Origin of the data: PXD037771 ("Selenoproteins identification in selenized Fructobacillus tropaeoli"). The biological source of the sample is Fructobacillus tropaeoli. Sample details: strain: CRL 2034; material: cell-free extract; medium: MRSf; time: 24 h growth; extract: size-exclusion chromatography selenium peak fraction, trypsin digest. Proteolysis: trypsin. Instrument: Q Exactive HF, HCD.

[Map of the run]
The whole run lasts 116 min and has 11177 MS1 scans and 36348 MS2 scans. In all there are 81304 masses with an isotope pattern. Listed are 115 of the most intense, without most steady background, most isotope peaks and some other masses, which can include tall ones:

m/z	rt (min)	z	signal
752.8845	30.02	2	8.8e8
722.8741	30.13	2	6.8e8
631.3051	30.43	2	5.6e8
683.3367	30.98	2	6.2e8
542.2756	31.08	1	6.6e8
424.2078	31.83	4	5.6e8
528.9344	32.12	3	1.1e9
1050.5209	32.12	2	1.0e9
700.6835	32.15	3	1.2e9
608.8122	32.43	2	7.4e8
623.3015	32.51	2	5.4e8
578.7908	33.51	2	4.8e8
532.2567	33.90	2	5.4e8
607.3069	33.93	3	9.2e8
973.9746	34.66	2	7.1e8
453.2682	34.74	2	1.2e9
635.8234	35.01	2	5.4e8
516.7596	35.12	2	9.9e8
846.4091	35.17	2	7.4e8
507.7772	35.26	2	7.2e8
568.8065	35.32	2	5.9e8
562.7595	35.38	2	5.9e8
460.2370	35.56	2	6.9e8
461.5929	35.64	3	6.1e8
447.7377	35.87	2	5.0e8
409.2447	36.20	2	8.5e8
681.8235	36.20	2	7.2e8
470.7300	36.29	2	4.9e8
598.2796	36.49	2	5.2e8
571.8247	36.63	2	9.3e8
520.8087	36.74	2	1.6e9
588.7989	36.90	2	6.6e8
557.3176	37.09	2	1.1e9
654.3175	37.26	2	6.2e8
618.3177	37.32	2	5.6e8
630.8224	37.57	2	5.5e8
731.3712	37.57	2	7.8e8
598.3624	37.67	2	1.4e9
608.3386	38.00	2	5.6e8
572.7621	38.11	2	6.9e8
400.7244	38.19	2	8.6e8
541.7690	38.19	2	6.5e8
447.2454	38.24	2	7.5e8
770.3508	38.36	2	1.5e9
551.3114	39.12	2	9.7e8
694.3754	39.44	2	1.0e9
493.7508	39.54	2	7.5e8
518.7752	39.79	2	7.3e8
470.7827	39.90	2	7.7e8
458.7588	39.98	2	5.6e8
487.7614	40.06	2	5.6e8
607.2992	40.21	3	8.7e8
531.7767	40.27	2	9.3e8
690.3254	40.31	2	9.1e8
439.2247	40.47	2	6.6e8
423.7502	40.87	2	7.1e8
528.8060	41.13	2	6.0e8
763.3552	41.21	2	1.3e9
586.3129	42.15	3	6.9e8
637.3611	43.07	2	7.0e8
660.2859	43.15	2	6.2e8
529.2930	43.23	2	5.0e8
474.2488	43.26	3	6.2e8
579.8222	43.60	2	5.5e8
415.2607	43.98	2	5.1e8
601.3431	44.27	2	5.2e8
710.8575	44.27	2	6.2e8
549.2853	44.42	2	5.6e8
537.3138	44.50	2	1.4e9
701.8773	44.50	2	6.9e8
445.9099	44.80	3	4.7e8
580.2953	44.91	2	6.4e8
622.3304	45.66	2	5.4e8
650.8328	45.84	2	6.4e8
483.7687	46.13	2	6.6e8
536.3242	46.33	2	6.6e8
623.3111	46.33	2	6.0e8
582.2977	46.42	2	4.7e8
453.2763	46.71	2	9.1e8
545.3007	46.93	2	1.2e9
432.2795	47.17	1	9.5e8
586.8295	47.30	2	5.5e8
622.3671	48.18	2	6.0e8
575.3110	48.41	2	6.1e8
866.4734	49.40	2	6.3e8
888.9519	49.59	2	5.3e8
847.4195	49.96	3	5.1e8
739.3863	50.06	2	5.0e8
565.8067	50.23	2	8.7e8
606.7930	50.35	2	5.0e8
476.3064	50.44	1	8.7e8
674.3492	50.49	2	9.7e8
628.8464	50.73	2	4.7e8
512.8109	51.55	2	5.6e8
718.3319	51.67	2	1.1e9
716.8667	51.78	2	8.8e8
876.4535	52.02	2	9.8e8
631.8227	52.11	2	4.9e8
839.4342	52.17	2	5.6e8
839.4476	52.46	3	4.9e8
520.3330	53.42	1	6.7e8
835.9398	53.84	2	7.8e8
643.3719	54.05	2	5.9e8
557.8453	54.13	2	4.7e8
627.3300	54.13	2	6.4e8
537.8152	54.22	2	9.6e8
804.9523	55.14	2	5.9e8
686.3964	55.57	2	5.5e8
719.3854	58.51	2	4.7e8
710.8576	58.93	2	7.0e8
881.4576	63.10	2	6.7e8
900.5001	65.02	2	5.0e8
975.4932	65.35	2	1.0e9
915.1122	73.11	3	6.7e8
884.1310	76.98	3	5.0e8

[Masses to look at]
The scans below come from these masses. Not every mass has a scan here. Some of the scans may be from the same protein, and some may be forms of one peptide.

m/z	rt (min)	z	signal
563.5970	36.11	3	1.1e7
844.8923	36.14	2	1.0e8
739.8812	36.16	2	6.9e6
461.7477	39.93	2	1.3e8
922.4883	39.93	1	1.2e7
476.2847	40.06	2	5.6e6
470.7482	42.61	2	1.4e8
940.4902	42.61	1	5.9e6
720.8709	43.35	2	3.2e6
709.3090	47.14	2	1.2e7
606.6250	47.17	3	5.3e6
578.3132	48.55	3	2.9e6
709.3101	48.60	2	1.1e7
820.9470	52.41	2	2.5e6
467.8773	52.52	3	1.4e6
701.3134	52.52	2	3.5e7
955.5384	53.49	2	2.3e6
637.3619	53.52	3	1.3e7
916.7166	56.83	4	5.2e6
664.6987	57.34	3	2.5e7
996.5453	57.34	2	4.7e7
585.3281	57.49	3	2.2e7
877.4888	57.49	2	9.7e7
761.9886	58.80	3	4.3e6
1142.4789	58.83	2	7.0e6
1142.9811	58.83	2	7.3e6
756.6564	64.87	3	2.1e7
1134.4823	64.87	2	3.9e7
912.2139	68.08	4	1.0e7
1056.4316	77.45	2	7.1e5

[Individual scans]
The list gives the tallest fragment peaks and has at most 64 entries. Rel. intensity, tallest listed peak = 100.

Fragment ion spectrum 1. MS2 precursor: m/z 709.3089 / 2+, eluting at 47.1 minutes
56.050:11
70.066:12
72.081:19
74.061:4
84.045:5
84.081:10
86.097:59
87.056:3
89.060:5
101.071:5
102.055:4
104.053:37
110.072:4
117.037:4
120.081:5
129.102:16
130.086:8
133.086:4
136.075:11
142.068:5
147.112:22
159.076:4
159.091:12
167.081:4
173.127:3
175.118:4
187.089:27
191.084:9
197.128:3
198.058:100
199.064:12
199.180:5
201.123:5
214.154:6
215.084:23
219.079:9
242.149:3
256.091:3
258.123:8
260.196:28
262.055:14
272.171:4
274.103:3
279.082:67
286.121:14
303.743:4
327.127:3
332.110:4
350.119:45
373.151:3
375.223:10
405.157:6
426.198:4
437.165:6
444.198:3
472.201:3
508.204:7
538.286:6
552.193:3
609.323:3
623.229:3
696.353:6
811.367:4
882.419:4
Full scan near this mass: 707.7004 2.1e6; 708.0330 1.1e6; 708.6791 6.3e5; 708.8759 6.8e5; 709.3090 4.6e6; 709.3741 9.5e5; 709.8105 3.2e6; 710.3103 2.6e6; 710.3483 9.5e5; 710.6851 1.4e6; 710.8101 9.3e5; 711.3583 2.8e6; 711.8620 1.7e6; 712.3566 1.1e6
Interpreted peaks:
  147.112 y1 +K
  260.196 y2 +I
  375.223 y3 +D
  538.286 y4 +Y
  609.323 y5 +A
  696.353 y6 +S
  882.419 y8 +AD
  279.082 b2 +MM[Oxidation]
  350.119 b3 +A
  129.102 y1-18
  130.086 y1-17
  215.084 b2-64
  286.121 b3-64
  332.110 b3-18
  472.201 b4-64
  159.076 int(SA)
  191.084 int(M[Oxidation]A-28)
  219.079 int(M[Oxidation]A)
  256.091 int(ADS-18)
  258.123 int(AW)
  274.103 int(ADS)
  373.151 int(WAD)
  405.157 int(M[Oxidation]AW)
  437.165 int(DSAY)
  84.081 immonium K-17
  86.097 immonium L/I
  104.053 immonium M
  136.075 immonium Y
  159.091 immonium W
Possible peptides:
#1 MM[Oxidation]AWADSAYDIK (prob. 70%)
#2 M[Oxidation]MAWADSAYDIK (prob. 25%)
The fragments leave the site open.
Protein: UDP-glucose 4-epimerase (FTRO_0070890, A0A3F3H110)

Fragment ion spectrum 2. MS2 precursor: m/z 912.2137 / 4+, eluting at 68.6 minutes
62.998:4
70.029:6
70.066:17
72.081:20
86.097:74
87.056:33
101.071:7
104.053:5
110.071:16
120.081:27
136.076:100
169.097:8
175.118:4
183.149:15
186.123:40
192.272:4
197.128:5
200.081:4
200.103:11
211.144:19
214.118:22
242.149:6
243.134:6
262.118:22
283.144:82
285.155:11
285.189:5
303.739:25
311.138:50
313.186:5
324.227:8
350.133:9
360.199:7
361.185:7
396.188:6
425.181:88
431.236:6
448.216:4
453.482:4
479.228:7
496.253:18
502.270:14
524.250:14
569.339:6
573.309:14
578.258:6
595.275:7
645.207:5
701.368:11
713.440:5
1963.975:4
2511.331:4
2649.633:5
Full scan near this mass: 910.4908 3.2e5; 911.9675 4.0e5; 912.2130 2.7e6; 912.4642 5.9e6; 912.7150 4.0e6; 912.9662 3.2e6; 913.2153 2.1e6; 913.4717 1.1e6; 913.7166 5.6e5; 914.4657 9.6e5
Interpreted peaks:
  175.118 y1 +R
  360.199 y3 +GQ
  431.236 y4 +A
  502.270 y5 +A
  573.309 y6 +A
  701.368 y7 +Q
  569.339 y11^2+
  311.138 b2 +YF
  425.181 b3 +N
  524.250 b4 +V
  578.258 b5-17
  283.144 a2
  496.253 a4
  183.149 int(PI-28)
  186.123 int(NV-28)
  197.128 int(VP)
  200.103 int(QA)
  211.144 int(PI)
  214.118 int(NV)
  242.149 int(LQ)
  243.134 int(IE)
  262.118 int(FN)
  285.155 int(NVA)
  313.186 int(LQA)
  324.227 int(PII)
  361.185 int(FNV)
  70.066 immonium P
  72.081 immonium V
  86.097 immonium L/I
  87.056 immonium N
  101.071 immonium Q
  110.071 immonium H
  120.081 immonium F
  136.076 immonium Y
Possible peptides:
#1 YFNVAGAIEDGSIGEDHGPETHLVPIILQAAAGQR (prob. 90%)
Protein: UDP-glucose 4-epimerase (FTRO_0070890, A0A3F3H110)

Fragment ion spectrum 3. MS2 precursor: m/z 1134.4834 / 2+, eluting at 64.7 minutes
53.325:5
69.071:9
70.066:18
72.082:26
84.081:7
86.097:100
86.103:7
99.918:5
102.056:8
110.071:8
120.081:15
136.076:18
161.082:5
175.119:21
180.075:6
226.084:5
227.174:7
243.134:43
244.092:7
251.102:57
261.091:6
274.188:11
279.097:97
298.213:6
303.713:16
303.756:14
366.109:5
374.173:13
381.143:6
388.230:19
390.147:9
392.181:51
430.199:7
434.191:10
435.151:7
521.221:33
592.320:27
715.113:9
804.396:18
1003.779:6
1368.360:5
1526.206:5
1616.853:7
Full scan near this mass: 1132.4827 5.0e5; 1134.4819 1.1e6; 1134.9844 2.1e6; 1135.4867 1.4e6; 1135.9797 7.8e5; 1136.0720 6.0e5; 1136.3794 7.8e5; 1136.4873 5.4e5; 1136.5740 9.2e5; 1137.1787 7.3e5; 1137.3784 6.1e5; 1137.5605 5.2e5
Interpreted peaks:
  175.119 y1 +R
  274.188 y2 +V
  388.230 y3 +N
  592.320 y5 +GF
  804.396 y7 +PD
  279.097 b2 +DY
  392.181 b3 +I
  521.221 b4 +E
  374.173 b3-18
  251.102 a2
  243.134 int(IE)
  261.091 int(EM)
  435.151 int(FGDD)
  70.066 immonium P
  72.082 immonium V
  86.097 immonium L/I
  102.056 immonium E
  120.081 immonium F
  136.076 immonium Y
Possible peptides:
#1 DYIEMFGDDYNTPDGFNVR (prob. 90%)
Protein: UDP-glucose 4-epimerase (FTRO_0070890, A0A3F3H110)

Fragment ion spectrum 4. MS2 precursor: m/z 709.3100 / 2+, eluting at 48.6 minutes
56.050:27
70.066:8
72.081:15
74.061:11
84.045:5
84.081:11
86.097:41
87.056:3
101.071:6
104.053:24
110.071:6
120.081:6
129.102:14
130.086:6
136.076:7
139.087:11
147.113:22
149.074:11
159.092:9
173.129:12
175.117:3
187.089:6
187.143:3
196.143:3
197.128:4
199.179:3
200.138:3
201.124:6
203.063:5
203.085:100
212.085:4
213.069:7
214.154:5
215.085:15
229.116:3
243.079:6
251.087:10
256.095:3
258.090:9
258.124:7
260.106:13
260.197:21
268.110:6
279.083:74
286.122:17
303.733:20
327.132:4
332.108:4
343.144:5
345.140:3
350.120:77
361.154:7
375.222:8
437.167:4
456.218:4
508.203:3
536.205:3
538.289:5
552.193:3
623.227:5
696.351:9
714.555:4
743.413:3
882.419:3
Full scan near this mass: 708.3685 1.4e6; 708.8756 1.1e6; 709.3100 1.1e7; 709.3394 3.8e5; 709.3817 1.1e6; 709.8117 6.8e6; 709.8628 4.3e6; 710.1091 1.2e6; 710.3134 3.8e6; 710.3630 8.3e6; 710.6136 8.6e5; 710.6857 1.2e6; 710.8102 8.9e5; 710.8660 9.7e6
Interpreted peaks:
  147.113 y1 +K
  260.197 y2 +I
  375.222 y3 +D
  538.289 y4 +Y
  696.351 y6 +SA
  882.419 y8 +AD
  279.083 b2 +M[Oxidation]M
  350.120 b3 +A
  129.102 y1-18
  130.086 y1-17
  215.085 b2-64
  286.122 b3-64
  332.108 b3-18
  251.087 a2
  203.085 int(MA)
  258.124 int(AW)
  345.140 int(ADSA)
  437.167 int(DSAY)
  84.081 immonium K-17
  86.097 immonium L/I
  104.053 immonium M
  136.076 immonium Y
  159.092 immonium W
Possible peptides:
#1 M[Oxidation]MAWADSAYDIK (prob. 70%)
#2 MM[Oxidation]AWADSAYDIK (prob. 30%)
The fragments leave the site open.
Protein: UDP-glucose 4-epimerase (FTRO_0070890, A0A3F3H110)

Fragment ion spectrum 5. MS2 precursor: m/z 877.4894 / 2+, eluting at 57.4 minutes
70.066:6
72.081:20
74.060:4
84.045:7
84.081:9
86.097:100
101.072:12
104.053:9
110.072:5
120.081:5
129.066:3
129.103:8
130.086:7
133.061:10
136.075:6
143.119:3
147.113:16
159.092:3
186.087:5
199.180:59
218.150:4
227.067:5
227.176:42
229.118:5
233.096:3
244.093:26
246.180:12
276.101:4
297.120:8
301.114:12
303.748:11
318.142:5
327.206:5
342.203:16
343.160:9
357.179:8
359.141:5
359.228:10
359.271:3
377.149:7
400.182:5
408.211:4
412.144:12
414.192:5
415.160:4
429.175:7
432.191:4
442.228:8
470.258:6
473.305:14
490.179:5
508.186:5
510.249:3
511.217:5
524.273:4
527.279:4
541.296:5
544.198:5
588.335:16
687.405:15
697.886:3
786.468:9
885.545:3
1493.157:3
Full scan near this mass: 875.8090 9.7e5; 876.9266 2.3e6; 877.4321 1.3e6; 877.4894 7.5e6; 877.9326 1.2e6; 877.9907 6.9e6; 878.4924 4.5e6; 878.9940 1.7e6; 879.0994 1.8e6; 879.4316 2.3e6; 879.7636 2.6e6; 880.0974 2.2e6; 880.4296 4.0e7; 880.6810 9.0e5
Interpreted peaks:
  147.113 y1 +K
  246.180 y2 +V
  359.271 y3 +L
  473.305 y4 +N
  588.335 y5 +D
  687.405 y6 +V
  786.468 y7 +V
  885.545 y8 +V
  227.176 b2 +LL
  342.203 b3 +D
  470.258 b4 +Q
  527.279 b5 +G
  129.103 y1-18
  130.086 y1-17
  697.886 y13-18^2+
  510.249 b5-17
  199.180 a2
  186.087 int(QG)
  229.118 int(LD)
  244.093 int(DQ)
  301.114 int(DQG)
  327.206 int(NLV)
  343.160 int(QDV)
  357.179 int(LDQ)
  400.182 int(GQDV)
  429.175 int(DQGQ)
  442.228 int(QDVV)
  72.081 immonium V
  84.045 immonium Q-17
  84.081 immonium K-17
  86.097 immonium L/I
  101.072 immonium Q
Possible peptides:
#1 LLDQGQDVVVVDNLVK (prob. 99%)
Protein: UDP-glucose 4-epimerase (FTRO_0070890, A0A3F3H110)

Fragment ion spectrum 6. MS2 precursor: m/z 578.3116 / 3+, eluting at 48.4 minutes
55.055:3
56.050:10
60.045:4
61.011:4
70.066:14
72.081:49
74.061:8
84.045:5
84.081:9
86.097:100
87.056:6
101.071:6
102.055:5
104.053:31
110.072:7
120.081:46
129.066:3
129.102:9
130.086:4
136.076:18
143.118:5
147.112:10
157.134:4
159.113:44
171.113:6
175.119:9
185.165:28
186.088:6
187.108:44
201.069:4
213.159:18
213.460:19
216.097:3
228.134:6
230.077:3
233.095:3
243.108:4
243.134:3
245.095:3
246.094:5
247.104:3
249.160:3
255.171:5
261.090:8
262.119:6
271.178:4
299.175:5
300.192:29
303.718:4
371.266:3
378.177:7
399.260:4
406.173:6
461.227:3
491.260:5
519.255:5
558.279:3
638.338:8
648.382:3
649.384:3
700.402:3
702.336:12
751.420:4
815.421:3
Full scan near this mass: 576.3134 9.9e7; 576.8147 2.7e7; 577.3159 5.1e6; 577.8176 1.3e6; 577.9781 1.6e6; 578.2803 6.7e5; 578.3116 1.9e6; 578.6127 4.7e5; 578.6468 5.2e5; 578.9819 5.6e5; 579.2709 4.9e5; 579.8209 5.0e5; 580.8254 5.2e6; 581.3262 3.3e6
Interpreted peaks:
  175.119 y1 +R
  558.279 y4 +HM[Oxidation]V
  702.336 y6 +GS
  815.421 y7 +I
  187.108 b2 +SV
  300.192 b3 +L
  399.260 b4 +V
  638.338 y6-64
  751.420 y7-64
  60.045 a1
  159.113 a2
  371.266 a4
  101.071 int(GA-28)
  129.066 int(GA)
  143.118 int(LG-28)
  171.113 int(LG)
  185.165 int(VL-28)
  186.088 int(GGA)
  213.159 int(VL)
  228.134 int(LGG)
  243.108 int(GGAG)
  72.081 immonium V
  86.097 immonium L/I
  104.053 immonium M
  110.072 immonium H
  136.076 immonium Y
Possible peptides:
#1 SVLVLGGAGYIGSHM[Oxidation]VR selected as M+1 (prob. 35%)
Protein: UDP-glucose 4-epimerase (FTRO_0070890, A0A3F3H110), if the peptide is right

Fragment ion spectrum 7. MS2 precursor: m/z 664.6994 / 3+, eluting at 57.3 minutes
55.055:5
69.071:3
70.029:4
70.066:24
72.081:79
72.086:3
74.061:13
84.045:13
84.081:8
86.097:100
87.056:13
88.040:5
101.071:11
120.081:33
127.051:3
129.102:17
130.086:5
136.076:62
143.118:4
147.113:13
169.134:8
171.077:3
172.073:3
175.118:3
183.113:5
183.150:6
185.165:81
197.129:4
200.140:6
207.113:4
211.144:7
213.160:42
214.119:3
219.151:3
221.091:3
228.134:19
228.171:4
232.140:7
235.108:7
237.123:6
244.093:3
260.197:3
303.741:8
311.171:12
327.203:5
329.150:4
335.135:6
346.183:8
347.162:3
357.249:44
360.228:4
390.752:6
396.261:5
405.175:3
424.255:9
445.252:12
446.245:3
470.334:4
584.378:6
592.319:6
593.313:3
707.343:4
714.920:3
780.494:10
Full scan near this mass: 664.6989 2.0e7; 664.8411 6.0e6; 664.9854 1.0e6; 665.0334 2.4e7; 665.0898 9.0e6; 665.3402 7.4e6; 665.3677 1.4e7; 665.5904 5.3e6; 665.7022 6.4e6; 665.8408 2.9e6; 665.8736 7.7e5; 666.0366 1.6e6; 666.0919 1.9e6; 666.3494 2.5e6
Interpreted peaks:
  147.113 y1 +K
  74.061 y1^2+
  260.197 y2 +I
  357.249 y3 +P
  470.334 y4 +I
  584.378 y5 +N
  780.494 y7 +PV
  390.752 y7^2+
  213.160 b2 +IV
  360.228 b3 +F
  129.102 y1-18
  130.086 y1-17
  185.165 a2
  169.134 int(PV-28)
  172.073 int(GN)
  183.150 int(IP-28)
  197.129 int(PV)
  207.113 int(FS-28)
  211.144 int(IP)
  214.119 int(VN)
  221.091 int(YG)
  235.108 int(FS)
  311.171 int(NPV)
  335.135 int(YGN)
  424.255 int(PVNI)
  70.066 immonium P
  72.081 immonium V
  84.081 immonium K-17
  86.097 immonium L/I
  87.056 immonium N
  120.081 immonium F
  136.076 immonium Y
Possible peptides:
#1 IVFSSTAATYGNPVNIPIK (prob. 90%)
Protein: UDP-glucose 4-epimerase (FTRO_0070890, A0A3F3H110)
Probable co-eluting peptide: LNVKPLM[Oxidation]SHELTLDQVDDFVNGR [z=4] - y1 175.118, b2 228.134, y2 232.140, b3 327.203, y3 346.183, y4 445.252, y5 592.319, y6 707.343

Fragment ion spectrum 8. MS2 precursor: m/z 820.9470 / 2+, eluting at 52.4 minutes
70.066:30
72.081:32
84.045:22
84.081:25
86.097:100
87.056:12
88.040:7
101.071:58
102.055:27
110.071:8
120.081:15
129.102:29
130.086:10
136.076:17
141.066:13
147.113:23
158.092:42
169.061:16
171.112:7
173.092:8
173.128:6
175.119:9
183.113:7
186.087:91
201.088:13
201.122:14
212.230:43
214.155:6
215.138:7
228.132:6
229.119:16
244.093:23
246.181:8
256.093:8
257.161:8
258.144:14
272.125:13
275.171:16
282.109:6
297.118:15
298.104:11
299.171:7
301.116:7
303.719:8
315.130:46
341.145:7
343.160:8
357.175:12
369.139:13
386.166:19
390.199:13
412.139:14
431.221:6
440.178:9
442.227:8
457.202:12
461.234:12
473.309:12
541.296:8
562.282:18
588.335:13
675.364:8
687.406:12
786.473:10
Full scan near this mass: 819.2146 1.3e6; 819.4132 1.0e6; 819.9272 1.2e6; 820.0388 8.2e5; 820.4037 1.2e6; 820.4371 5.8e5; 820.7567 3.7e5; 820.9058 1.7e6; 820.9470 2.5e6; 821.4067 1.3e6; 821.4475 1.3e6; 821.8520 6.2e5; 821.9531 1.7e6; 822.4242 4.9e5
Compared with scan 5, the neutral mass is about 113.08 Da lighter. The peaks in common include scan 5's y1, y2, y4, y5, y6 and y7. Shifted by that mass: that scan's b3 to 229.119 (b2 here), b4 to 357.175 (b3 here).
Interpreted peaks:
  147.113 y1 +K
  246.181 y2 +V
  473.309 y4 +NL
  588.335 y5 +D
  687.406 y6 +V
  786.473 y7 +V
  229.119 b2 +LD
  357.175 b3 +Q
  129.102 y1-18
  130.086 y1-17
  201.122 a2
  301.116 int(DQG)
  343.160 int(QDV)
  442.227 int(QDVV)
  72.081 immonium V
  84.045 immonium Q-17
  84.081 immonium K-17
  86.097 immonium L/I
  87.056 immonium N
  88.040 immonium D
  101.071 immonium Q
Possible peptides:
#1 LDQGQDVVVVDNLVK (prob. 95%)
Protein: UDP-glucose 4-epimerase (FTRO_0070890, A0A3F3H110)

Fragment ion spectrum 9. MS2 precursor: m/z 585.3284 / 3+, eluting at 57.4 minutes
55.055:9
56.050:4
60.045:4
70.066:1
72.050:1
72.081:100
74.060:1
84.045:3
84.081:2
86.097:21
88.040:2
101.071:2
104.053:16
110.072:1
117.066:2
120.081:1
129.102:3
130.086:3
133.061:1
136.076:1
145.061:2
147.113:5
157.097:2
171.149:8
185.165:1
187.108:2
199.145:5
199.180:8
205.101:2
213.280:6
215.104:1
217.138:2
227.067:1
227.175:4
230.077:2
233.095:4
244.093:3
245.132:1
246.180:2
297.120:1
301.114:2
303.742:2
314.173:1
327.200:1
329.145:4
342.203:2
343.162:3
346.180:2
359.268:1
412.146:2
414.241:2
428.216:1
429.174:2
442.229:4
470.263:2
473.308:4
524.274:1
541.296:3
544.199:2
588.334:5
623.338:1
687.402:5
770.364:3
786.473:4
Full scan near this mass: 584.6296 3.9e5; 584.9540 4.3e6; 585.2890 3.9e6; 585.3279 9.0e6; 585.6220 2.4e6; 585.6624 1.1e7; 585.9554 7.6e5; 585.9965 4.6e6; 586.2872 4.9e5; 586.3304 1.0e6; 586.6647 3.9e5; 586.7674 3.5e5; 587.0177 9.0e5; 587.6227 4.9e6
Same neutral mass as scan 5, in a different charge state and at about the same time. The peaks in common include scan 5's b4, y1, y2, y3, y4, y5, y6 and y7.
Interpreted peaks:
  147.113 y1 +K
  74.060 y1^2+
  246.180 y2 +V
  359.268 y3 +L
  473.308 y4 +N
  588.334 y5 +D
  687.402 y6 +V
  786.473 y7 +V
  227.175 b2 +LL
  342.203 b3 +D
  470.263 b4 +Q
  770.364 b7 +GQD
  129.102 y1-18
  130.086 y1-17
  199.180 a2
  171.149 int(VV-28)
  187.108 int(DV-28)
  199.145 int(VV)
  215.104 int(DV)
  230.077 int(DN)
  244.093 int(DQ)
  301.114 int(DQG)
  314.173 int(DVV)
  327.200 int(NLV)
  329.145 int(VDN)
  343.162 int(QDV)
  428.216 int(VVDN)
  429.174 int(DQGQ)
  442.229 int(QDVV)
  72.081 immonium V
  84.045 immonium Q-17
  84.081 immonium K-17
  86.097 immonium L/I
  88.040 immonium D
  101.071 immonium Q
Possible peptides:
#1 LLDQGQDVVVVDNLVK (prob. 99%)
Protein: UDP-glucose 4-epimerase (FTRO_0070890, A0A3F3H110)

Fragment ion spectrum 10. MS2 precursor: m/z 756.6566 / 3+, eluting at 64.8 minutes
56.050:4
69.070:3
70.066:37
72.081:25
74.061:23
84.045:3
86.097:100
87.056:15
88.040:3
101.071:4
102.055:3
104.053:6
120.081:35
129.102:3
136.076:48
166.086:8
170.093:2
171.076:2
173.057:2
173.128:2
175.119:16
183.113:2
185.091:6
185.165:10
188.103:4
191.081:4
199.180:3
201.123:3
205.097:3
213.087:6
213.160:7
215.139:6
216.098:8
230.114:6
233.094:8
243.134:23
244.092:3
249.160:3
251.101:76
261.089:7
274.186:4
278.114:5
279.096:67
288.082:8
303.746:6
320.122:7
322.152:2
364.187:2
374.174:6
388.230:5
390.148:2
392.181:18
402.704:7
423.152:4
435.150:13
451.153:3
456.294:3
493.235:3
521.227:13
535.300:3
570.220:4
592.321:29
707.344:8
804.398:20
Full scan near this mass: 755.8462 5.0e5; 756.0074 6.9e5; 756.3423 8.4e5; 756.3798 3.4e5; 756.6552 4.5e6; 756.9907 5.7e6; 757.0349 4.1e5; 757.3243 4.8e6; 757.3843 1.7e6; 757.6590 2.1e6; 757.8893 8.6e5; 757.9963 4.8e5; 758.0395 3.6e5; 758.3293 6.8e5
The same neutral mass as scan 3, in a different charge state and at about the same time. The peaks in common include scan 3's b2, b3, b4, y1, y2, y3, y5 and y7.
Interpreted peaks:
  175.119 y1 +R
  274.186 y2 +V
  388.230 y3 +N
  535.300 y4 +F
  592.321 y5 +G
  707.344 y6 +D
  804.398 y7 +P
  402.704 y7^2+
  279.096 b2 +DY
  392.181 b3 +I
  521.227 b4 +E
  261.089 b2-18
  374.174 b3-18
  88.040 a1
  251.101 a2
  364.187 a3
  173.057 int(GD)
  185.091 int(PD-28)
  188.103 int(NT-28)
  205.097 int(FG)
  213.087 int(PD)
  215.139 int(IE-28)
  216.098 int(NT)
  243.134 int(IE)
  278.114 int(YN)
  288.082 int(GDD)
  320.122 int(FGD)
  435.150 int(FGDD)
  70.066 immonium P
  72.081 immonium V
  74.061 immonium T
  84.045 immonium E-18
  86.097 immonium L/I
  87.056 immonium N
  102.055 immonium E
  104.053 immonium M
  120.081 immonium F
  136.076 immonium Y
Possible peptides:
#1 DYIEMFGDDYNTPDGFNVR (prob. 99%)
Protein: UDP-glucose 4-epimerase (FTRO_0070890, A0A3F3H110)

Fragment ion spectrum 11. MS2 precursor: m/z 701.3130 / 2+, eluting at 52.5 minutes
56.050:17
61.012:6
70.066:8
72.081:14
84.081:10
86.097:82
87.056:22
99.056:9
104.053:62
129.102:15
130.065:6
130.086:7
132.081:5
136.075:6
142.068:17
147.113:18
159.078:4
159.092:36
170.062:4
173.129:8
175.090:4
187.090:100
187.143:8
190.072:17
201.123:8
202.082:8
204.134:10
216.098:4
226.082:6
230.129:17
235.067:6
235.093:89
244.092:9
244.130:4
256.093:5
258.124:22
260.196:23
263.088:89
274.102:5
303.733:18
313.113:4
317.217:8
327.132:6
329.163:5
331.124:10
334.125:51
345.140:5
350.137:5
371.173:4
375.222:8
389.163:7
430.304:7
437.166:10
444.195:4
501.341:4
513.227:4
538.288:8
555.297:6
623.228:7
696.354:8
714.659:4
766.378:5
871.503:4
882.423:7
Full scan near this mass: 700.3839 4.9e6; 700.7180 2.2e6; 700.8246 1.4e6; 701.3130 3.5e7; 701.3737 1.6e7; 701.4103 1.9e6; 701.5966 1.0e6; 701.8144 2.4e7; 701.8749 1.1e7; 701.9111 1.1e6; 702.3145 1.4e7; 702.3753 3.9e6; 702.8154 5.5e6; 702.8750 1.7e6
Interpreted peaks:
  147.113 y1 +K
  260.196 y2 +I
  375.222 y3 +D
  538.288 y4 +Y
  696.354 y6 +SA
  882.423 y8 +AD
  263.088 b2 +MM
  334.125 b3 +A
  129.102 y1-18
  130.086 y1-17
  235.093 a2
  159.078 int(SA)
  230.129 int(AW-28)
  256.093 int(ADS-18)
  258.124 int(AW)
  274.102 int(ADS)
  329.163 int(AWA)
  345.140 int(ADSA)
  350.137 int(AYD)
  389.163 int(MAW)
  437.166 int(DSAY)
  84.081 immonium K-17
  86.097 immonium L/I
  104.053 immonium M
  136.075 immonium Y
  159.092 immonium W
Possible peptides:
#1 MMAWADSAYDIK (prob. 99%)
Protein: UDP-glucose 4-epimerase (FTRO_0070890, A0A3F3H110)
Probable co-eluting peptide: ISNESPMAAALLGK [z=2] - b2 201.123, y2 204.134, y3 317.217, y4 430.304, y5 501.341, y9 871.503

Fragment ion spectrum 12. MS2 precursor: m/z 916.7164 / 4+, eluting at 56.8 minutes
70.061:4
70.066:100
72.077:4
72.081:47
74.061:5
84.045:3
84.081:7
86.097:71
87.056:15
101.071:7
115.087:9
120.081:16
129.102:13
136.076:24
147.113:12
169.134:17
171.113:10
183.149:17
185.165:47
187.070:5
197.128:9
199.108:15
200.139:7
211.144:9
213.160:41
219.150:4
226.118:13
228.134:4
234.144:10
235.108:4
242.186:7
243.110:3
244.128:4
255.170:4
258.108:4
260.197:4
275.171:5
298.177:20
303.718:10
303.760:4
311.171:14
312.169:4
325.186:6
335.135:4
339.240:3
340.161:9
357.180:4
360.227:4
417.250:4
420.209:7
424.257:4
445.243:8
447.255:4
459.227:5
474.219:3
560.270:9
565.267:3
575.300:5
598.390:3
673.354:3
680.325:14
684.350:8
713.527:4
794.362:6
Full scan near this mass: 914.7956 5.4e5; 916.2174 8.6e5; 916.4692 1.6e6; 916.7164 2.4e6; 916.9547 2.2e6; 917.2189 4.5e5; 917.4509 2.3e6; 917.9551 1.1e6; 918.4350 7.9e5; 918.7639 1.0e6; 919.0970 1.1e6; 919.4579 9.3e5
Interpreted peaks:
  147.113 y1 +K
  74.061 y1^2+
  234.144 y2 +S
  420.209 y4 +GE
  680.325 y6 +PY
  794.362 y7 +N
  213.160 b2 +IV
  360.227 b3 +F
  447.255 b4 +S
  129.102 y1-18
  565.267 y5-18
  185.165 a2
  169.134 int(PV-28)
  183.149 int(IP-28)
  187.070 int(GE)
  197.128 int(PV)
  200.139 int(NI-28)
  211.144 int(IP)
  226.118 int(PQ)
  228.134 int(NI)
  235.108 int(FS)
  242.186 int(IK)
  243.110 int(QN)
  244.128 int(TAA)
  311.171 int(NPV)
  325.186 int(NIP)
  335.135 int(YGN)
  339.240 int(PIK)
  340.161 int(PQN)
  424.257 int(PVNI)
  474.219 int(KETD)
  70.066 immonium P
  72.081 immonium V
  84.045 immonium E-18
  84.081 immonium K-17
  86.097 immonium L/I
  87.056 immonium N
  101.071 immonium Q
  120.081 immonium F
  136.076 immonium Y
Possible peptides:
#1 IVFSSTAATYGNPVNIPIKETDPQNPINPYGESK selected as M+2 (prob. 50%)
Protein: UDP-glucose 4-epimerase (FTRO_0070890, A0A3F3H110), if the peptide is right

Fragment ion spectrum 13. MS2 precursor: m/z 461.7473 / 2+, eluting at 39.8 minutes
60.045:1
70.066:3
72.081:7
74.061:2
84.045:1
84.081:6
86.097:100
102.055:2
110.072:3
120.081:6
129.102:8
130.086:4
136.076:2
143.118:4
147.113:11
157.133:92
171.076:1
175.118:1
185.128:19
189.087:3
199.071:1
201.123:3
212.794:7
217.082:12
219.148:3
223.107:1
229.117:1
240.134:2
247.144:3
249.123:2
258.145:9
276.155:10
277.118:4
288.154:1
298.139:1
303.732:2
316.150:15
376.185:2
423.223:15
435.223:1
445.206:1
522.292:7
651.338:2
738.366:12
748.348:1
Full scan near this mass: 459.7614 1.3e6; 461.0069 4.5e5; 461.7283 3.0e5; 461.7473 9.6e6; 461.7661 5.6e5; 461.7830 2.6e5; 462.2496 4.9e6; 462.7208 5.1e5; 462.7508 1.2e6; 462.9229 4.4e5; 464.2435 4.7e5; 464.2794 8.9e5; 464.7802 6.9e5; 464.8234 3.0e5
Interpreted peaks:
  147.113 y1 +K
  276.155 y2 +E
  423.223 y3 +F
  522.292 y4 +V
  651.338 y5 +E
  738.366 y6 +S
  185.128 b2 +AL
  129.102 y1-18
  130.086 y1-17
  258.145 y2-18
  157.133 a2
  189.087 int(SE-28)
  199.071 int(SE-18)
  201.123 int(LS)
  217.082 int(SE)
  219.148 int(VF-28)
  229.117 int(EV)
  247.144 int(VF)
  249.123 int(FE-28)
  277.118 int(FE)
  298.139 int(SEV-18)
  316.150 int(SEV)
  376.185 int(EVF)
  60.045 immonium S
  72.081 immonium V
  84.045 immonium E-18
  84.081 immonium K-17
  86.097 immonium L/I
  102.055 immonium E
  120.081 immonium F
Possible peptides:
#1 ALSEVFEK (prob. 99%)
Protein: UDP-glucose 4-epimerase (FTRO_0070890, A0A3F3H110)

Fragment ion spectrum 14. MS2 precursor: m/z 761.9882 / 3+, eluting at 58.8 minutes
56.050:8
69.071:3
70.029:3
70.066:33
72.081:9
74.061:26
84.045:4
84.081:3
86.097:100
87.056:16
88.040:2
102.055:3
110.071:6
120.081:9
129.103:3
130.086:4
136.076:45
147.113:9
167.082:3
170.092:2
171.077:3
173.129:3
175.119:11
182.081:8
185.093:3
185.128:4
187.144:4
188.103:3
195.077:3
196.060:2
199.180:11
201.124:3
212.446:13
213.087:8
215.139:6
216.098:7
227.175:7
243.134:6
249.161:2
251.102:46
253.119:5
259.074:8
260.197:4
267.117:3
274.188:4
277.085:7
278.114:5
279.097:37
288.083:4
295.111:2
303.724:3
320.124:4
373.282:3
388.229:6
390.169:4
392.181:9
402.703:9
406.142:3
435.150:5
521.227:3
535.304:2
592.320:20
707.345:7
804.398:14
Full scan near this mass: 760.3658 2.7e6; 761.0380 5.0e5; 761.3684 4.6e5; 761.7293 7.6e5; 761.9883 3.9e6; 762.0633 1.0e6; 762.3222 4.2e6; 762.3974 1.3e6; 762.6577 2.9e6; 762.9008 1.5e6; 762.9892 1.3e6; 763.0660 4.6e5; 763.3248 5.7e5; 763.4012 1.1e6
Compared with scan 3, the neutral mass is about 15.99 Da heavier. The peaks in common include scan 3's b2, b3, b4, y1, y2, y3, y5 and y7.
Interpreted peaks:
  175.119 y1 +R
  274.188 y2 +V
  388.229 y3 +N
  535.304 y4 +F
  592.320 y5 +G
  707.345 y6 +D
  804.398 y7 +P
  402.703 y7^2+
  279.097 b2 +DY
  392.181 b3 +I
  521.227 b4 +E
  88.040 a1
  251.102 a2
  185.093 int(PD-28)
  188.103 int(NT-28)
  213.087 int(PD)
  215.139 int(IE-28)
  216.098 int(NT)
  243.134 int(IE)
  259.074 int(EM[Oxidation]-18)
  267.117 int(M[Oxidation]F-28)
  277.085 int(EM[Oxidation])
  278.114 int(YN)
  288.083 int(GDD)
  295.111 int(M[Oxidation]F)
  320.124 int(FGD)
  390.169 int(IEM[Oxidation])
  435.150 int(FGDD)
  70.066 immonium P
  72.081 immonium V
  74.061 immonium T
  84.045 immonium E-18
  86.097 immonium L/I
  87.056 immonium N
  102.055 immonium E
  120.081 immonium F
  136.076 immonium Y
Possible peptides:
#1 DYIEM[Oxidation]FGDDYNTPDGFNVR (prob. 99%)
Protein: UDP-glucose 4-epimerase (FTRO_0070890, A0A3F3H110)

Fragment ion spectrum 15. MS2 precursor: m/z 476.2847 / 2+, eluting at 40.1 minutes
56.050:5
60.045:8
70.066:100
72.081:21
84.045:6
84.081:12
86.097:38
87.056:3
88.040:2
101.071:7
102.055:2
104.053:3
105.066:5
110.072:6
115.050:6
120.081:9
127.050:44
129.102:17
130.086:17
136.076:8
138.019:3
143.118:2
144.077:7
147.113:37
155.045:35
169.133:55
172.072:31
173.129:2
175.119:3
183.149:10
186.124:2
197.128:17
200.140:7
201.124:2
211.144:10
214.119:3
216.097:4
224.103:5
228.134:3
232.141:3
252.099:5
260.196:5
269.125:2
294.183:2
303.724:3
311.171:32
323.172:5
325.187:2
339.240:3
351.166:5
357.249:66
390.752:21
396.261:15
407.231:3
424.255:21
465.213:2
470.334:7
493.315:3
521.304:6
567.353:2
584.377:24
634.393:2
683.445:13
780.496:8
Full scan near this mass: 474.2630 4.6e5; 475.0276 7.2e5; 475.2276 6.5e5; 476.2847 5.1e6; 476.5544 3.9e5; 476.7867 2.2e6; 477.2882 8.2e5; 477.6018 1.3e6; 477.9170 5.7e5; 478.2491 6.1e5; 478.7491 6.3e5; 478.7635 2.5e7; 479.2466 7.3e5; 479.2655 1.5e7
Relative to scan 7, this peptide measures about 1040.52 Da lighter. Recurring here: that scan's y1, y2, y3, y4, y5, y7 and y7^2+.
Interpreted peaks:
  147.113 y1 +K
  260.196 y2 +I
  357.249 y3 +P
  470.334 y4 +I
  584.377 y5 +N
  683.445 y6 +V
  780.496 y7 +P
  390.752 y7^2+
  172.072 b2 +GN
  269.125 b3 +P
  129.102 y1-18
  130.086 y1-17
  339.240 y3-18
  567.353 y5-17
  155.045 b2-17
  252.099 b3-17
  351.166 b4-17
  465.213 b5-17
  144.077 a2
  169.133 int(PV-28)
  183.149 int(IP-28)
  186.124 int(VN-28)
  197.128 int(PV)
  200.140 int(NI-28)
  211.144 int(IP)
  214.119 int(VN)
  228.134 int(NI)
  311.171 int(NPV)
  325.187 int(NIP)
  424.255 int(PVNI)
  521.304 int(PVNIP)
  634.393 int(PVNIPI)
  70.066 immonium P
  72.081 immonium V
  84.081 immonium K-17
  86.097 immonium L/I
  87.056 immonium N
Possible peptides:
#1 GNPVNIPIK (prob. 99%)
Protein: UDP-glucose 4-epimerase (FTRO_0070890, A0A3F3H110)

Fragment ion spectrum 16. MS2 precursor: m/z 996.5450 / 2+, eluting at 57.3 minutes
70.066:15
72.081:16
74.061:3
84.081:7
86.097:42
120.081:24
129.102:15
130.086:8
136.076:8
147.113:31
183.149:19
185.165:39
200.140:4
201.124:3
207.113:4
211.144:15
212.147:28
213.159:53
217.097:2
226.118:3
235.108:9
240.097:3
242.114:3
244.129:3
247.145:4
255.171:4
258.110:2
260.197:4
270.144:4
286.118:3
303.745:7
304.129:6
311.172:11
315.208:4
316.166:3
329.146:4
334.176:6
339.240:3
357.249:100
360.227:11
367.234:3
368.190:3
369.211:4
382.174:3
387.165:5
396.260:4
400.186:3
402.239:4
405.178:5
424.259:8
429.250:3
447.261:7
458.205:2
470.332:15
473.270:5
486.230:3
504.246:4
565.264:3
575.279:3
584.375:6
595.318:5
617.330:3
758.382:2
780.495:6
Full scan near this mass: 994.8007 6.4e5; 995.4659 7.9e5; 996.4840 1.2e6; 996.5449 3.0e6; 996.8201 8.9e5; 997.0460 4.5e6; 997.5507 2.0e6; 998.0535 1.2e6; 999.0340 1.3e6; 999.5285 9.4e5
Same neutral mass as scan 7, at another charge and at about the same time. The peaks in common include scan 7's b2, b3, y1, y2, y3, y4, y5 and y7.
Interpreted peaks:
  147.113 y1 +K
  260.197 y2 +I
  357.249 y3 +P
  470.332 y4 +I
  584.375 y5 +N
  780.495 y7 +PV
  213.159 b2 +IV
  360.227 b3 +F
  447.261 b4 +S
  129.102 y1-18
  130.086 y1-17
  339.240 y3-18
  429.250 b4-18
  617.330 b6-18
  185.165 a2
  183.149 int(IP-28)
  207.113 int(FS-28)
  211.144 int(IP)
  217.097 int(FS-18)
  226.118 int(TAA-18)
  235.108 int(FS)
  244.129 int(TAA)
  247.145 int(VF)
  311.172 int(NPV)
  316.166 int(VFS-18)
  334.176 int(VFS)
  368.190 int(GNPV)
  70.066 immonium P
  72.081 immonium V
  74.061 immonium T
  84.081 immonium K-17
  86.097 immonium L/I
  120.081 immonium F
  136.076 immonium Y
Possible peptides:
#1 IVFSSTAATYGNPVNIPIK (prob. 99%)
Protein: UDP-glucose 4-epimerase (FTRO_0070890, A0A3F3H110)

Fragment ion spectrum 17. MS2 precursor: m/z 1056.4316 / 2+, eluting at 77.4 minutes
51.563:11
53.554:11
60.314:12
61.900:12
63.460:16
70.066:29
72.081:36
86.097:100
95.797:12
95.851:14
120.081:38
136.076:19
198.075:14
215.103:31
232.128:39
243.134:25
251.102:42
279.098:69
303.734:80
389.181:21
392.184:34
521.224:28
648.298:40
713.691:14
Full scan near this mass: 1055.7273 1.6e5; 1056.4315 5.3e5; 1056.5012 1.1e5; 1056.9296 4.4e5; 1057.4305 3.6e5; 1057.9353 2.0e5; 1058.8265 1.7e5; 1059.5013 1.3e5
Against scan 10, the neutral mass is about 156.10 Da lighter. Shared peaks include scan 10's b2, b3 and b4. Moved by the same mass: that scan's y3 to 232.128 (y2 here), y7 to 648.298 (y6 here).
Interpreted peaks:
  232.128 y2 +NV
  648.298 y6
  279.098 b2 +DY
  392.184 b3 +I
  521.224 b4 +E
  215.103 y2-17
  251.102 a2
  243.134 int(IE)
  70.066 immonium P
  72.081 immonium V
  86.097 immonium L/I
  120.081 immonium F
  136.076 immonium Y
Possible peptides:
#1 DYIEMFGDDYNTPDGFNV (prob. 90%)
Protein: UDP-glucose 4-epimerase (FTRO_0070890, A0A3F3H110)

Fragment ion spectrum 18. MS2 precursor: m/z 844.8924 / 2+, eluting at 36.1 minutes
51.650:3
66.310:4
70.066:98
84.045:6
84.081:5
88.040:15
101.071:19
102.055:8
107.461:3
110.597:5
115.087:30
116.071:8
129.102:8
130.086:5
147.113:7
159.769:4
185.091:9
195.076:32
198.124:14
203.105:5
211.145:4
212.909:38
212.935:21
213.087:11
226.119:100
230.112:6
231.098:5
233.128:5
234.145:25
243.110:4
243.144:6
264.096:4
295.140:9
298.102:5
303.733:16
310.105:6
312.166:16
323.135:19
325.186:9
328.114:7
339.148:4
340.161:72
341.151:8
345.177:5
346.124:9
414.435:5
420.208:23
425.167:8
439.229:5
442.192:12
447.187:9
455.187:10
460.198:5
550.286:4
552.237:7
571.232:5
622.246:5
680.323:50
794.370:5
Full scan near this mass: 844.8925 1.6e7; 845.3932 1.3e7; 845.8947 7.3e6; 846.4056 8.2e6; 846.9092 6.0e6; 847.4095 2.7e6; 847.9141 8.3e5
Interpreted peaks:
  147.113 y1 +K
  234.145 y2 +S
  420.208 y4 +GE
  680.323 y6 +PY
  794.370 y7 +N
  231.098 b2 +ET
  346.124 b3 +D
  571.232 b5 +PQ
  129.102 y1-18
  130.086 y1-17
  345.177 y3-18
  213.087 b2-18
  328.114 b3-18
  425.167 b4-18
  102.055 a1
  203.105 a2
  325.186 int(NPI)
  340.161 int(PQN)
  439.229 int(NPIN)
  442.192 int(TDPQ)
  447.187 int(PYGE)
  455.187 int(DPQN)
  70.066 immonium P
  84.045 immonium E-18
  84.081 immonium K-17
  88.040 immonium D
  101.071 immonium Q
Possible peptides:
#1 ETDPQNPINPYGESK (prob. 99%)
Protein: UDP-glucose 4-epimerase (FTRO_0070890, A0A3F3H110)

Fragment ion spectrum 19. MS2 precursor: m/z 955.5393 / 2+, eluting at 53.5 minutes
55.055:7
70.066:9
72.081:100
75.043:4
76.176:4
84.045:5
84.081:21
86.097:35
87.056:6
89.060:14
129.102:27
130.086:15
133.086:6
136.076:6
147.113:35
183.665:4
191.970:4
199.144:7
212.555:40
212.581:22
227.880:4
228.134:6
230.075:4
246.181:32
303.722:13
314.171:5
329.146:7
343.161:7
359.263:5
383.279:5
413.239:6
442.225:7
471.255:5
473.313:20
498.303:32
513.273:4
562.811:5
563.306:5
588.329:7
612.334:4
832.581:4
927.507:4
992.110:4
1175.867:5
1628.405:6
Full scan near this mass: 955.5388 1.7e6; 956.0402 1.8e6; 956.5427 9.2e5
Against scan 5, this peptide measures about 156.10 Da heavier. The peaks in common include scan 5's y1, y2, y3, y4 and y5. Shifted by that mass: scan 5's b2 to 383.279 (b3 here), b3 to 498.303 (b4 here).
Interpreted peaks:
  147.113 y1 +K
  246.181 y2 +V
  359.263 y3 +L
  473.313 y4 +N
  588.329 y5 +D
  383.279 b3 +RLL
  498.303 b4 +D
  513.273 b9^2+
  562.811 b10^2+ +V
  612.334 b11^2+ +V
  129.102 y1-18
  130.086 y1-17
  199.144 int(VV)
  228.134 int(NL)
  230.075 int(DN)
  314.171 int(DVV)
  329.146 int(VDN)
  343.161 int(QDV)
  413.239 int(DVVV)
  72.081 immonium V
  84.045 immonium Q-17
  84.081 immonium K-17
  86.097 immonium L/I
  87.056 immonium N
Possible peptides:
#1 RLLDQGQDVVVVDNLVK (prob. 99%)
Protein: UDP-glucose 4-epimerase (FTRO_0070890, A0A3F3H110)

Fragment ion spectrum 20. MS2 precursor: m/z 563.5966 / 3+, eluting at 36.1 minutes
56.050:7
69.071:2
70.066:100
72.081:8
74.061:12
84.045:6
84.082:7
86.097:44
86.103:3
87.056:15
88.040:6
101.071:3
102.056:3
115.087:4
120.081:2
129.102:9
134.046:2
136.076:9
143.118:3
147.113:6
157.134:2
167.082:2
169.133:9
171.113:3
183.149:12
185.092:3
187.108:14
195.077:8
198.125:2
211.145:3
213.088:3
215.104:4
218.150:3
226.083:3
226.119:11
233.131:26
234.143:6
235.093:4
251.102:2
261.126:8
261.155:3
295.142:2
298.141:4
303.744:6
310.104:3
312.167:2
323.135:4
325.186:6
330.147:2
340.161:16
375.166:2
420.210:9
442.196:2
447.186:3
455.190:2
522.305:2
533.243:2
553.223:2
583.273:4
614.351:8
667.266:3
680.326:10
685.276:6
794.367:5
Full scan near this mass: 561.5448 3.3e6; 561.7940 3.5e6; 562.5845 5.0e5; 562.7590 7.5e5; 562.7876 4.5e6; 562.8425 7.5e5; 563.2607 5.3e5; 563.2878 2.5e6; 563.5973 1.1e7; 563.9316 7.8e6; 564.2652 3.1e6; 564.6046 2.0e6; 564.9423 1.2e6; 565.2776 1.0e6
The same neutral mass as scan 18, in a different charge state and at about the same time. Recurring here: scan 18's y1, y2, y4, y6 and y7.
Interpreted peaks:
  147.113 y1 +K
  74.061 y1^2+
  234.143 y2 +S
  420.210 y4 +GE
  583.273 y5 +Y
  680.326 y6 +P
  794.367 y7 +N
  685.276 b6
  129.102 y1-18
  213.088 b2-18
  553.223 b5-18
  667.266 b6-18
  102.056 a1
  183.149 int(PI-28)
  198.125 int(PQ-28)
  211.145 int(PI)
  226.119 int(PQ)
  261.126 int(PY)
  325.186 int(NPI)
  340.161 int(PQN)
  375.166 int(NPY)
  442.196 int(TDPQ)
  447.186 int(PYGE)
  455.190 int(DPQN)
  70.066 immonium P
  84.045 immonium E-18
  84.082 immonium K-17
  86.097 immonium L/I
  87.056 immonium N
  88.040 immonium D
  101.071 immonium Q
  136.076 immonium Y
Possible peptides:
#1 ETDPQNPINPYGESK (prob. 99%)
Protein: UDP-glucose 4-epimerase (FTRO_0070890, A0A3F3H110)

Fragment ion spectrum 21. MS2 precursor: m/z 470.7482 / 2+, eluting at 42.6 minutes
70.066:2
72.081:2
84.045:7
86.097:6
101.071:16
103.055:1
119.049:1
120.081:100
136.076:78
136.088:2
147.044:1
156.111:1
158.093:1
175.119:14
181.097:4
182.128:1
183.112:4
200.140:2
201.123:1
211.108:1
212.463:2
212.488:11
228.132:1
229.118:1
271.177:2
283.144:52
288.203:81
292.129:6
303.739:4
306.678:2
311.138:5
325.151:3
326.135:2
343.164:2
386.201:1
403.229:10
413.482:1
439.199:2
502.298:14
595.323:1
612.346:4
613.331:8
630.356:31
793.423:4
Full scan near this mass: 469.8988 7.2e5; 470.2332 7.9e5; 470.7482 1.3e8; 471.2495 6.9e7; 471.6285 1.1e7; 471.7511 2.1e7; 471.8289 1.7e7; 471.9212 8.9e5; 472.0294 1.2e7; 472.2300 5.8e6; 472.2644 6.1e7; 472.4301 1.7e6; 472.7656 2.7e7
Interpreted peaks:
  175.119 y1 +R
  288.203 y2 +I
  403.229 y3 +D
  502.298 y4 +V
  630.356 y5 +Q
  793.423 y6 +Y
  311.138 b2 +FY
  439.199 b3 +Q
  158.093 y1-17
  271.177 y2-17
  386.201 y3-17
  612.346 y5-18
  613.331 y5-17
  306.678 y5-18^2+
  283.144 a2
  200.140 int(QV-28)
  201.123 int(DI-28)
  228.132 int(QV)
  229.118 int(DI)
  292.129 int(YQ)
  72.081 immonium V
  84.045 immonium Q-17
  86.097 immonium L/I
  101.071 immonium Q
  120.081 immonium F
  136.076 immonium Y
Possible peptides:
#1 FYQVDIR (prob. 99%)
Protein: UDP-glucose 4-epimerase (FTRO_0070890, A0A3F3H110)

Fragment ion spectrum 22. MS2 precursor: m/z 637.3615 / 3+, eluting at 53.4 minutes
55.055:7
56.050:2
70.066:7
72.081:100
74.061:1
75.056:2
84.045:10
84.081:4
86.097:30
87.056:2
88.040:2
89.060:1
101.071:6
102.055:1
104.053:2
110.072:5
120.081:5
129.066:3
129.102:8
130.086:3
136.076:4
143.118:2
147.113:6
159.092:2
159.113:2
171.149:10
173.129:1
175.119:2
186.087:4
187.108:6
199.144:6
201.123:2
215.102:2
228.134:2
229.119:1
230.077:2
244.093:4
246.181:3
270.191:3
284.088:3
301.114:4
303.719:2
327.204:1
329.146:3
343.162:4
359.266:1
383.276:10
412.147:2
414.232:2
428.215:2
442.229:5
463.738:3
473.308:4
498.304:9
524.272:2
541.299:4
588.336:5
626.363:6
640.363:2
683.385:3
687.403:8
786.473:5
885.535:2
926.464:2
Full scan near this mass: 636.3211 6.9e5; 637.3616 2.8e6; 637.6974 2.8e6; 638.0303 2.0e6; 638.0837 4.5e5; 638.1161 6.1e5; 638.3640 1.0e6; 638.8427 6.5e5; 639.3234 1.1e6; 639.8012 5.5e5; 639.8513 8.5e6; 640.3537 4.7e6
The same neutral mass as scan 19, at another charge and at about the same time. Recurring here: that scan's b3, b4, y1, y2, y3, y4 and y5.
Interpreted peaks:
  147.113 y1 +K
  74.061 y1^2+
  246.181 y2 +V
  359.266 y3 +L
  473.308 y4 +N
  588.336 y5 +D
  687.403 y6 +V
  786.473 y7 +V
  885.535 y8 +V
  270.191 b2 +RL
  383.276 b3 +L
  498.304 b4 +D
  626.363 b5 +Q
  683.385 b6 +G
  926.464 b8 +QD
  463.738 b8^2+
  129.102 y1-18
  130.086 y1-17
  171.149 int(VV-28)
  186.087 int(QG)
  187.108 int(DV-28)
  199.144 int(VV)
  201.123 int(LD-28)
  215.102 int(DV)
  228.134 int(NL)
  229.119 int(LD)
  230.077 int(DN)
  244.093 int(DQ)
  301.114 int(DQG)
  327.204 int(NLV)
  329.146 int(VDN)
  343.162 int(QDV)
  428.215 int(VVDN)
  442.229 int(QDVV)
  72.081 immonium V
  84.045 immonium Q-17
  84.081 immonium K-17
  86.097 immonium L/I
  87.056 immonium N
  88.040 immonium D
  101.071 immonium Q
Possible peptides:
#1 RLLDQGQDVVVVDNLVK (prob. 99%)
Protein: UDP-glucose 4-epimerase (FTRO_0070890, A0A3F3H110)

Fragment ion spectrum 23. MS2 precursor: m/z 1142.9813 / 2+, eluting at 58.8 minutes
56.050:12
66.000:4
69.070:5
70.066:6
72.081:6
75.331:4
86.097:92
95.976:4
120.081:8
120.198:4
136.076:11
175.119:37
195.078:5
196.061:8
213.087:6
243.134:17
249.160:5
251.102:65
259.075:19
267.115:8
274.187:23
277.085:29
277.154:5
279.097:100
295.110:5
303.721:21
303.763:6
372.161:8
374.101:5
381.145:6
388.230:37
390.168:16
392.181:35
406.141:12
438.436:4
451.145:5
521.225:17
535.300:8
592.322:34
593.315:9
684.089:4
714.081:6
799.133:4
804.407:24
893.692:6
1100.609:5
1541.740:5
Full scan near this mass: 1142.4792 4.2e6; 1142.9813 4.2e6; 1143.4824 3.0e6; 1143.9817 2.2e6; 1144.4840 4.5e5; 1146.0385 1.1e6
Interpreted peaks:
  175.119 y1 +R
  274.187 y2 +V
  388.230 y3 +N
  535.300 y4 +F
  592.322 y5 +G
  804.407 y7 +PD
  279.097 b2 +DY
  392.181 b3 +I
  521.225 b4 +E
  251.102 a2
  213.087 int(PD)
  243.134 int(IE)
  249.160 int(YI-28)
  259.075 int(EM[Oxidation]-18)
  267.115 int(M[Oxidation]F-28)
  277.085 int(EM[Oxidation])
  277.154 int(YI)
  295.110 int(M[Oxidation]F)
  372.161 int(IEM[Oxidation]-18)
  390.168 int(IEM[Oxidation])
  451.145 int(GDDY)
  70.066 immonium P
  72.081 immonium V
  86.097 immonium L/I
  120.081 immonium F
  136.076 immonium Y
Possible peptides:
#1 DYIEM[Oxidation]FGDDYNTPDGFNVR selected as M+1 (prob. 99%)
Protein: UDP-glucose 4-epimerase (FTRO_0070890, A0A3F3H110)

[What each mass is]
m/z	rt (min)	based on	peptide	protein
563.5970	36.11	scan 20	ETDPQNPINPYGESK	UDP-glucose 4-epimerase (A0A3F3H110)
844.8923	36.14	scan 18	ETDPQNPINPYGESK	UDP-glucose 4-epimerase (A0A3F3H110)
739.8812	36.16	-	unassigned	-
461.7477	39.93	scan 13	ALSEVFEK	UDP-glucose 4-epimerase (A0A3F3H110)
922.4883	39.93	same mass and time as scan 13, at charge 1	ALSEVFEK	UDP-glucose 4-epimerase (A0A3F3H110)
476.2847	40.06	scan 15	GNPVNIPIK	UDP-glucose 4-epimerase (A0A3F3H110)
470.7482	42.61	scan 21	FYQVDIR	UDP-glucose 4-epimerase (A0A3F3H110)
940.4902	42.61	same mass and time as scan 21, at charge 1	FYQVDIR	UDP-glucose 4-epimerase (A0A3F3H110)
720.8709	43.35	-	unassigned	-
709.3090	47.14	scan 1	MM[Oxidation]AWADSAYDIK (site uncertain)	UDP-glucose 4-epimerase (A0A3F3H110)
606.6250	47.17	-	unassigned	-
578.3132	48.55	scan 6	SVLVLGGAGYIGSHM[Oxidation]VR selected as M+1 (only a guess)	UDP-glucose 4-epimerase (A0A3F3H110), if the peptide is right
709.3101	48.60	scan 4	M[Oxidation]MAWADSAYDIK (site uncertain)	UDP-glucose 4-epimerase (A0A3F3H110)
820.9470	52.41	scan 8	LDQGQDVVVVDNLVK	UDP-glucose 4-epimerase (A0A3F3H110)
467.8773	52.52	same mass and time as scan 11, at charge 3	MMAWADSAYDIK	UDP-glucose 4-epimerase (A0A3F3H110)
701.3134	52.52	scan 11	MMAWADSAYDIK	UDP-glucose 4-epimerase (A0A3F3H110)
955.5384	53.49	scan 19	RLLDQGQDVVVVDNLVK	UDP-glucose 4-epimerase (A0A3F3H110)
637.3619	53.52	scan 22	RLLDQGQDVVVVDNLVK	UDP-glucose 4-epimerase (A0A3F3H110)
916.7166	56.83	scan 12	IVFSSTAATYGNPVNIPIKETDPQNPINPYGESK selected as M+2 (uncertain)	UDP-glucose 4-epimerase (A0A3F3H110), if the peptide is right
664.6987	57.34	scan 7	IVFSSTAATYGNPVNIPIK	UDP-glucose 4-epimerase (A0A3F3H110)
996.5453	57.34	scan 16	IVFSSTAATYGNPVNIPIK	UDP-glucose 4-epimerase (A0A3F3H110)
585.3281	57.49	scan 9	LLDQGQDVVVVDNLVK	UDP-glucose 4-epimerase (A0A3F3H110)
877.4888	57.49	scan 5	LLDQGQDVVVVDNLVK	UDP-glucose 4-epimerase (A0A3F3H110)
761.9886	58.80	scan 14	DYIEM[Oxidation]FGDDYNTPDGFNVR	UDP-glucose 4-epimerase (A0A3F3H110)
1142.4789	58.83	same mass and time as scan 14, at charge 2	DYIEM[Oxidation]FGDDYNTPDGFNVR	UDP-glucose 4-epimerase (A0A3F3H110)
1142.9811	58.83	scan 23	DYIEM[Oxidation]FGDDYNTPDGFNVR selected as M+1	UDP-glucose 4-epimerase (A0A3F3H110)
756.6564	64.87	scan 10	DYIEMFGDDYNTPDGFNVR	UDP-glucose 4-epimerase (A0A3F3H110)
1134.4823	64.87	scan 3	DYIEMFGDDYNTPDGFNVR	UDP-glucose 4-epimerase (A0A3F3H110)
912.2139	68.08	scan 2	YFNVAGAIEDGSIGEDHGPETHLVPIILQAAAGQR	UDP-glucose 4-epimerase (A0A3F3H110)
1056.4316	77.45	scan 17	DYIEMFGDDYNTPDGFNV	UDP-glucose 4-epimerase (A0A3F3H110)

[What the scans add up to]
- Scans 1, 2, 3, 4, 5, 7, 8, 9, 10, 11, 13, 14, 15, 16, 17, 18, 19, 20, 21, 22 and 23: 12 peptides of UDP-glucose 4-epimerase (FTRO_0070890, A0A3F3H110). These scans cover residues 19-35, 47-53, 57-64, 112-145, 151-162 and 168-221 of its 331 residues. Scans 6 and 12 may belong here too.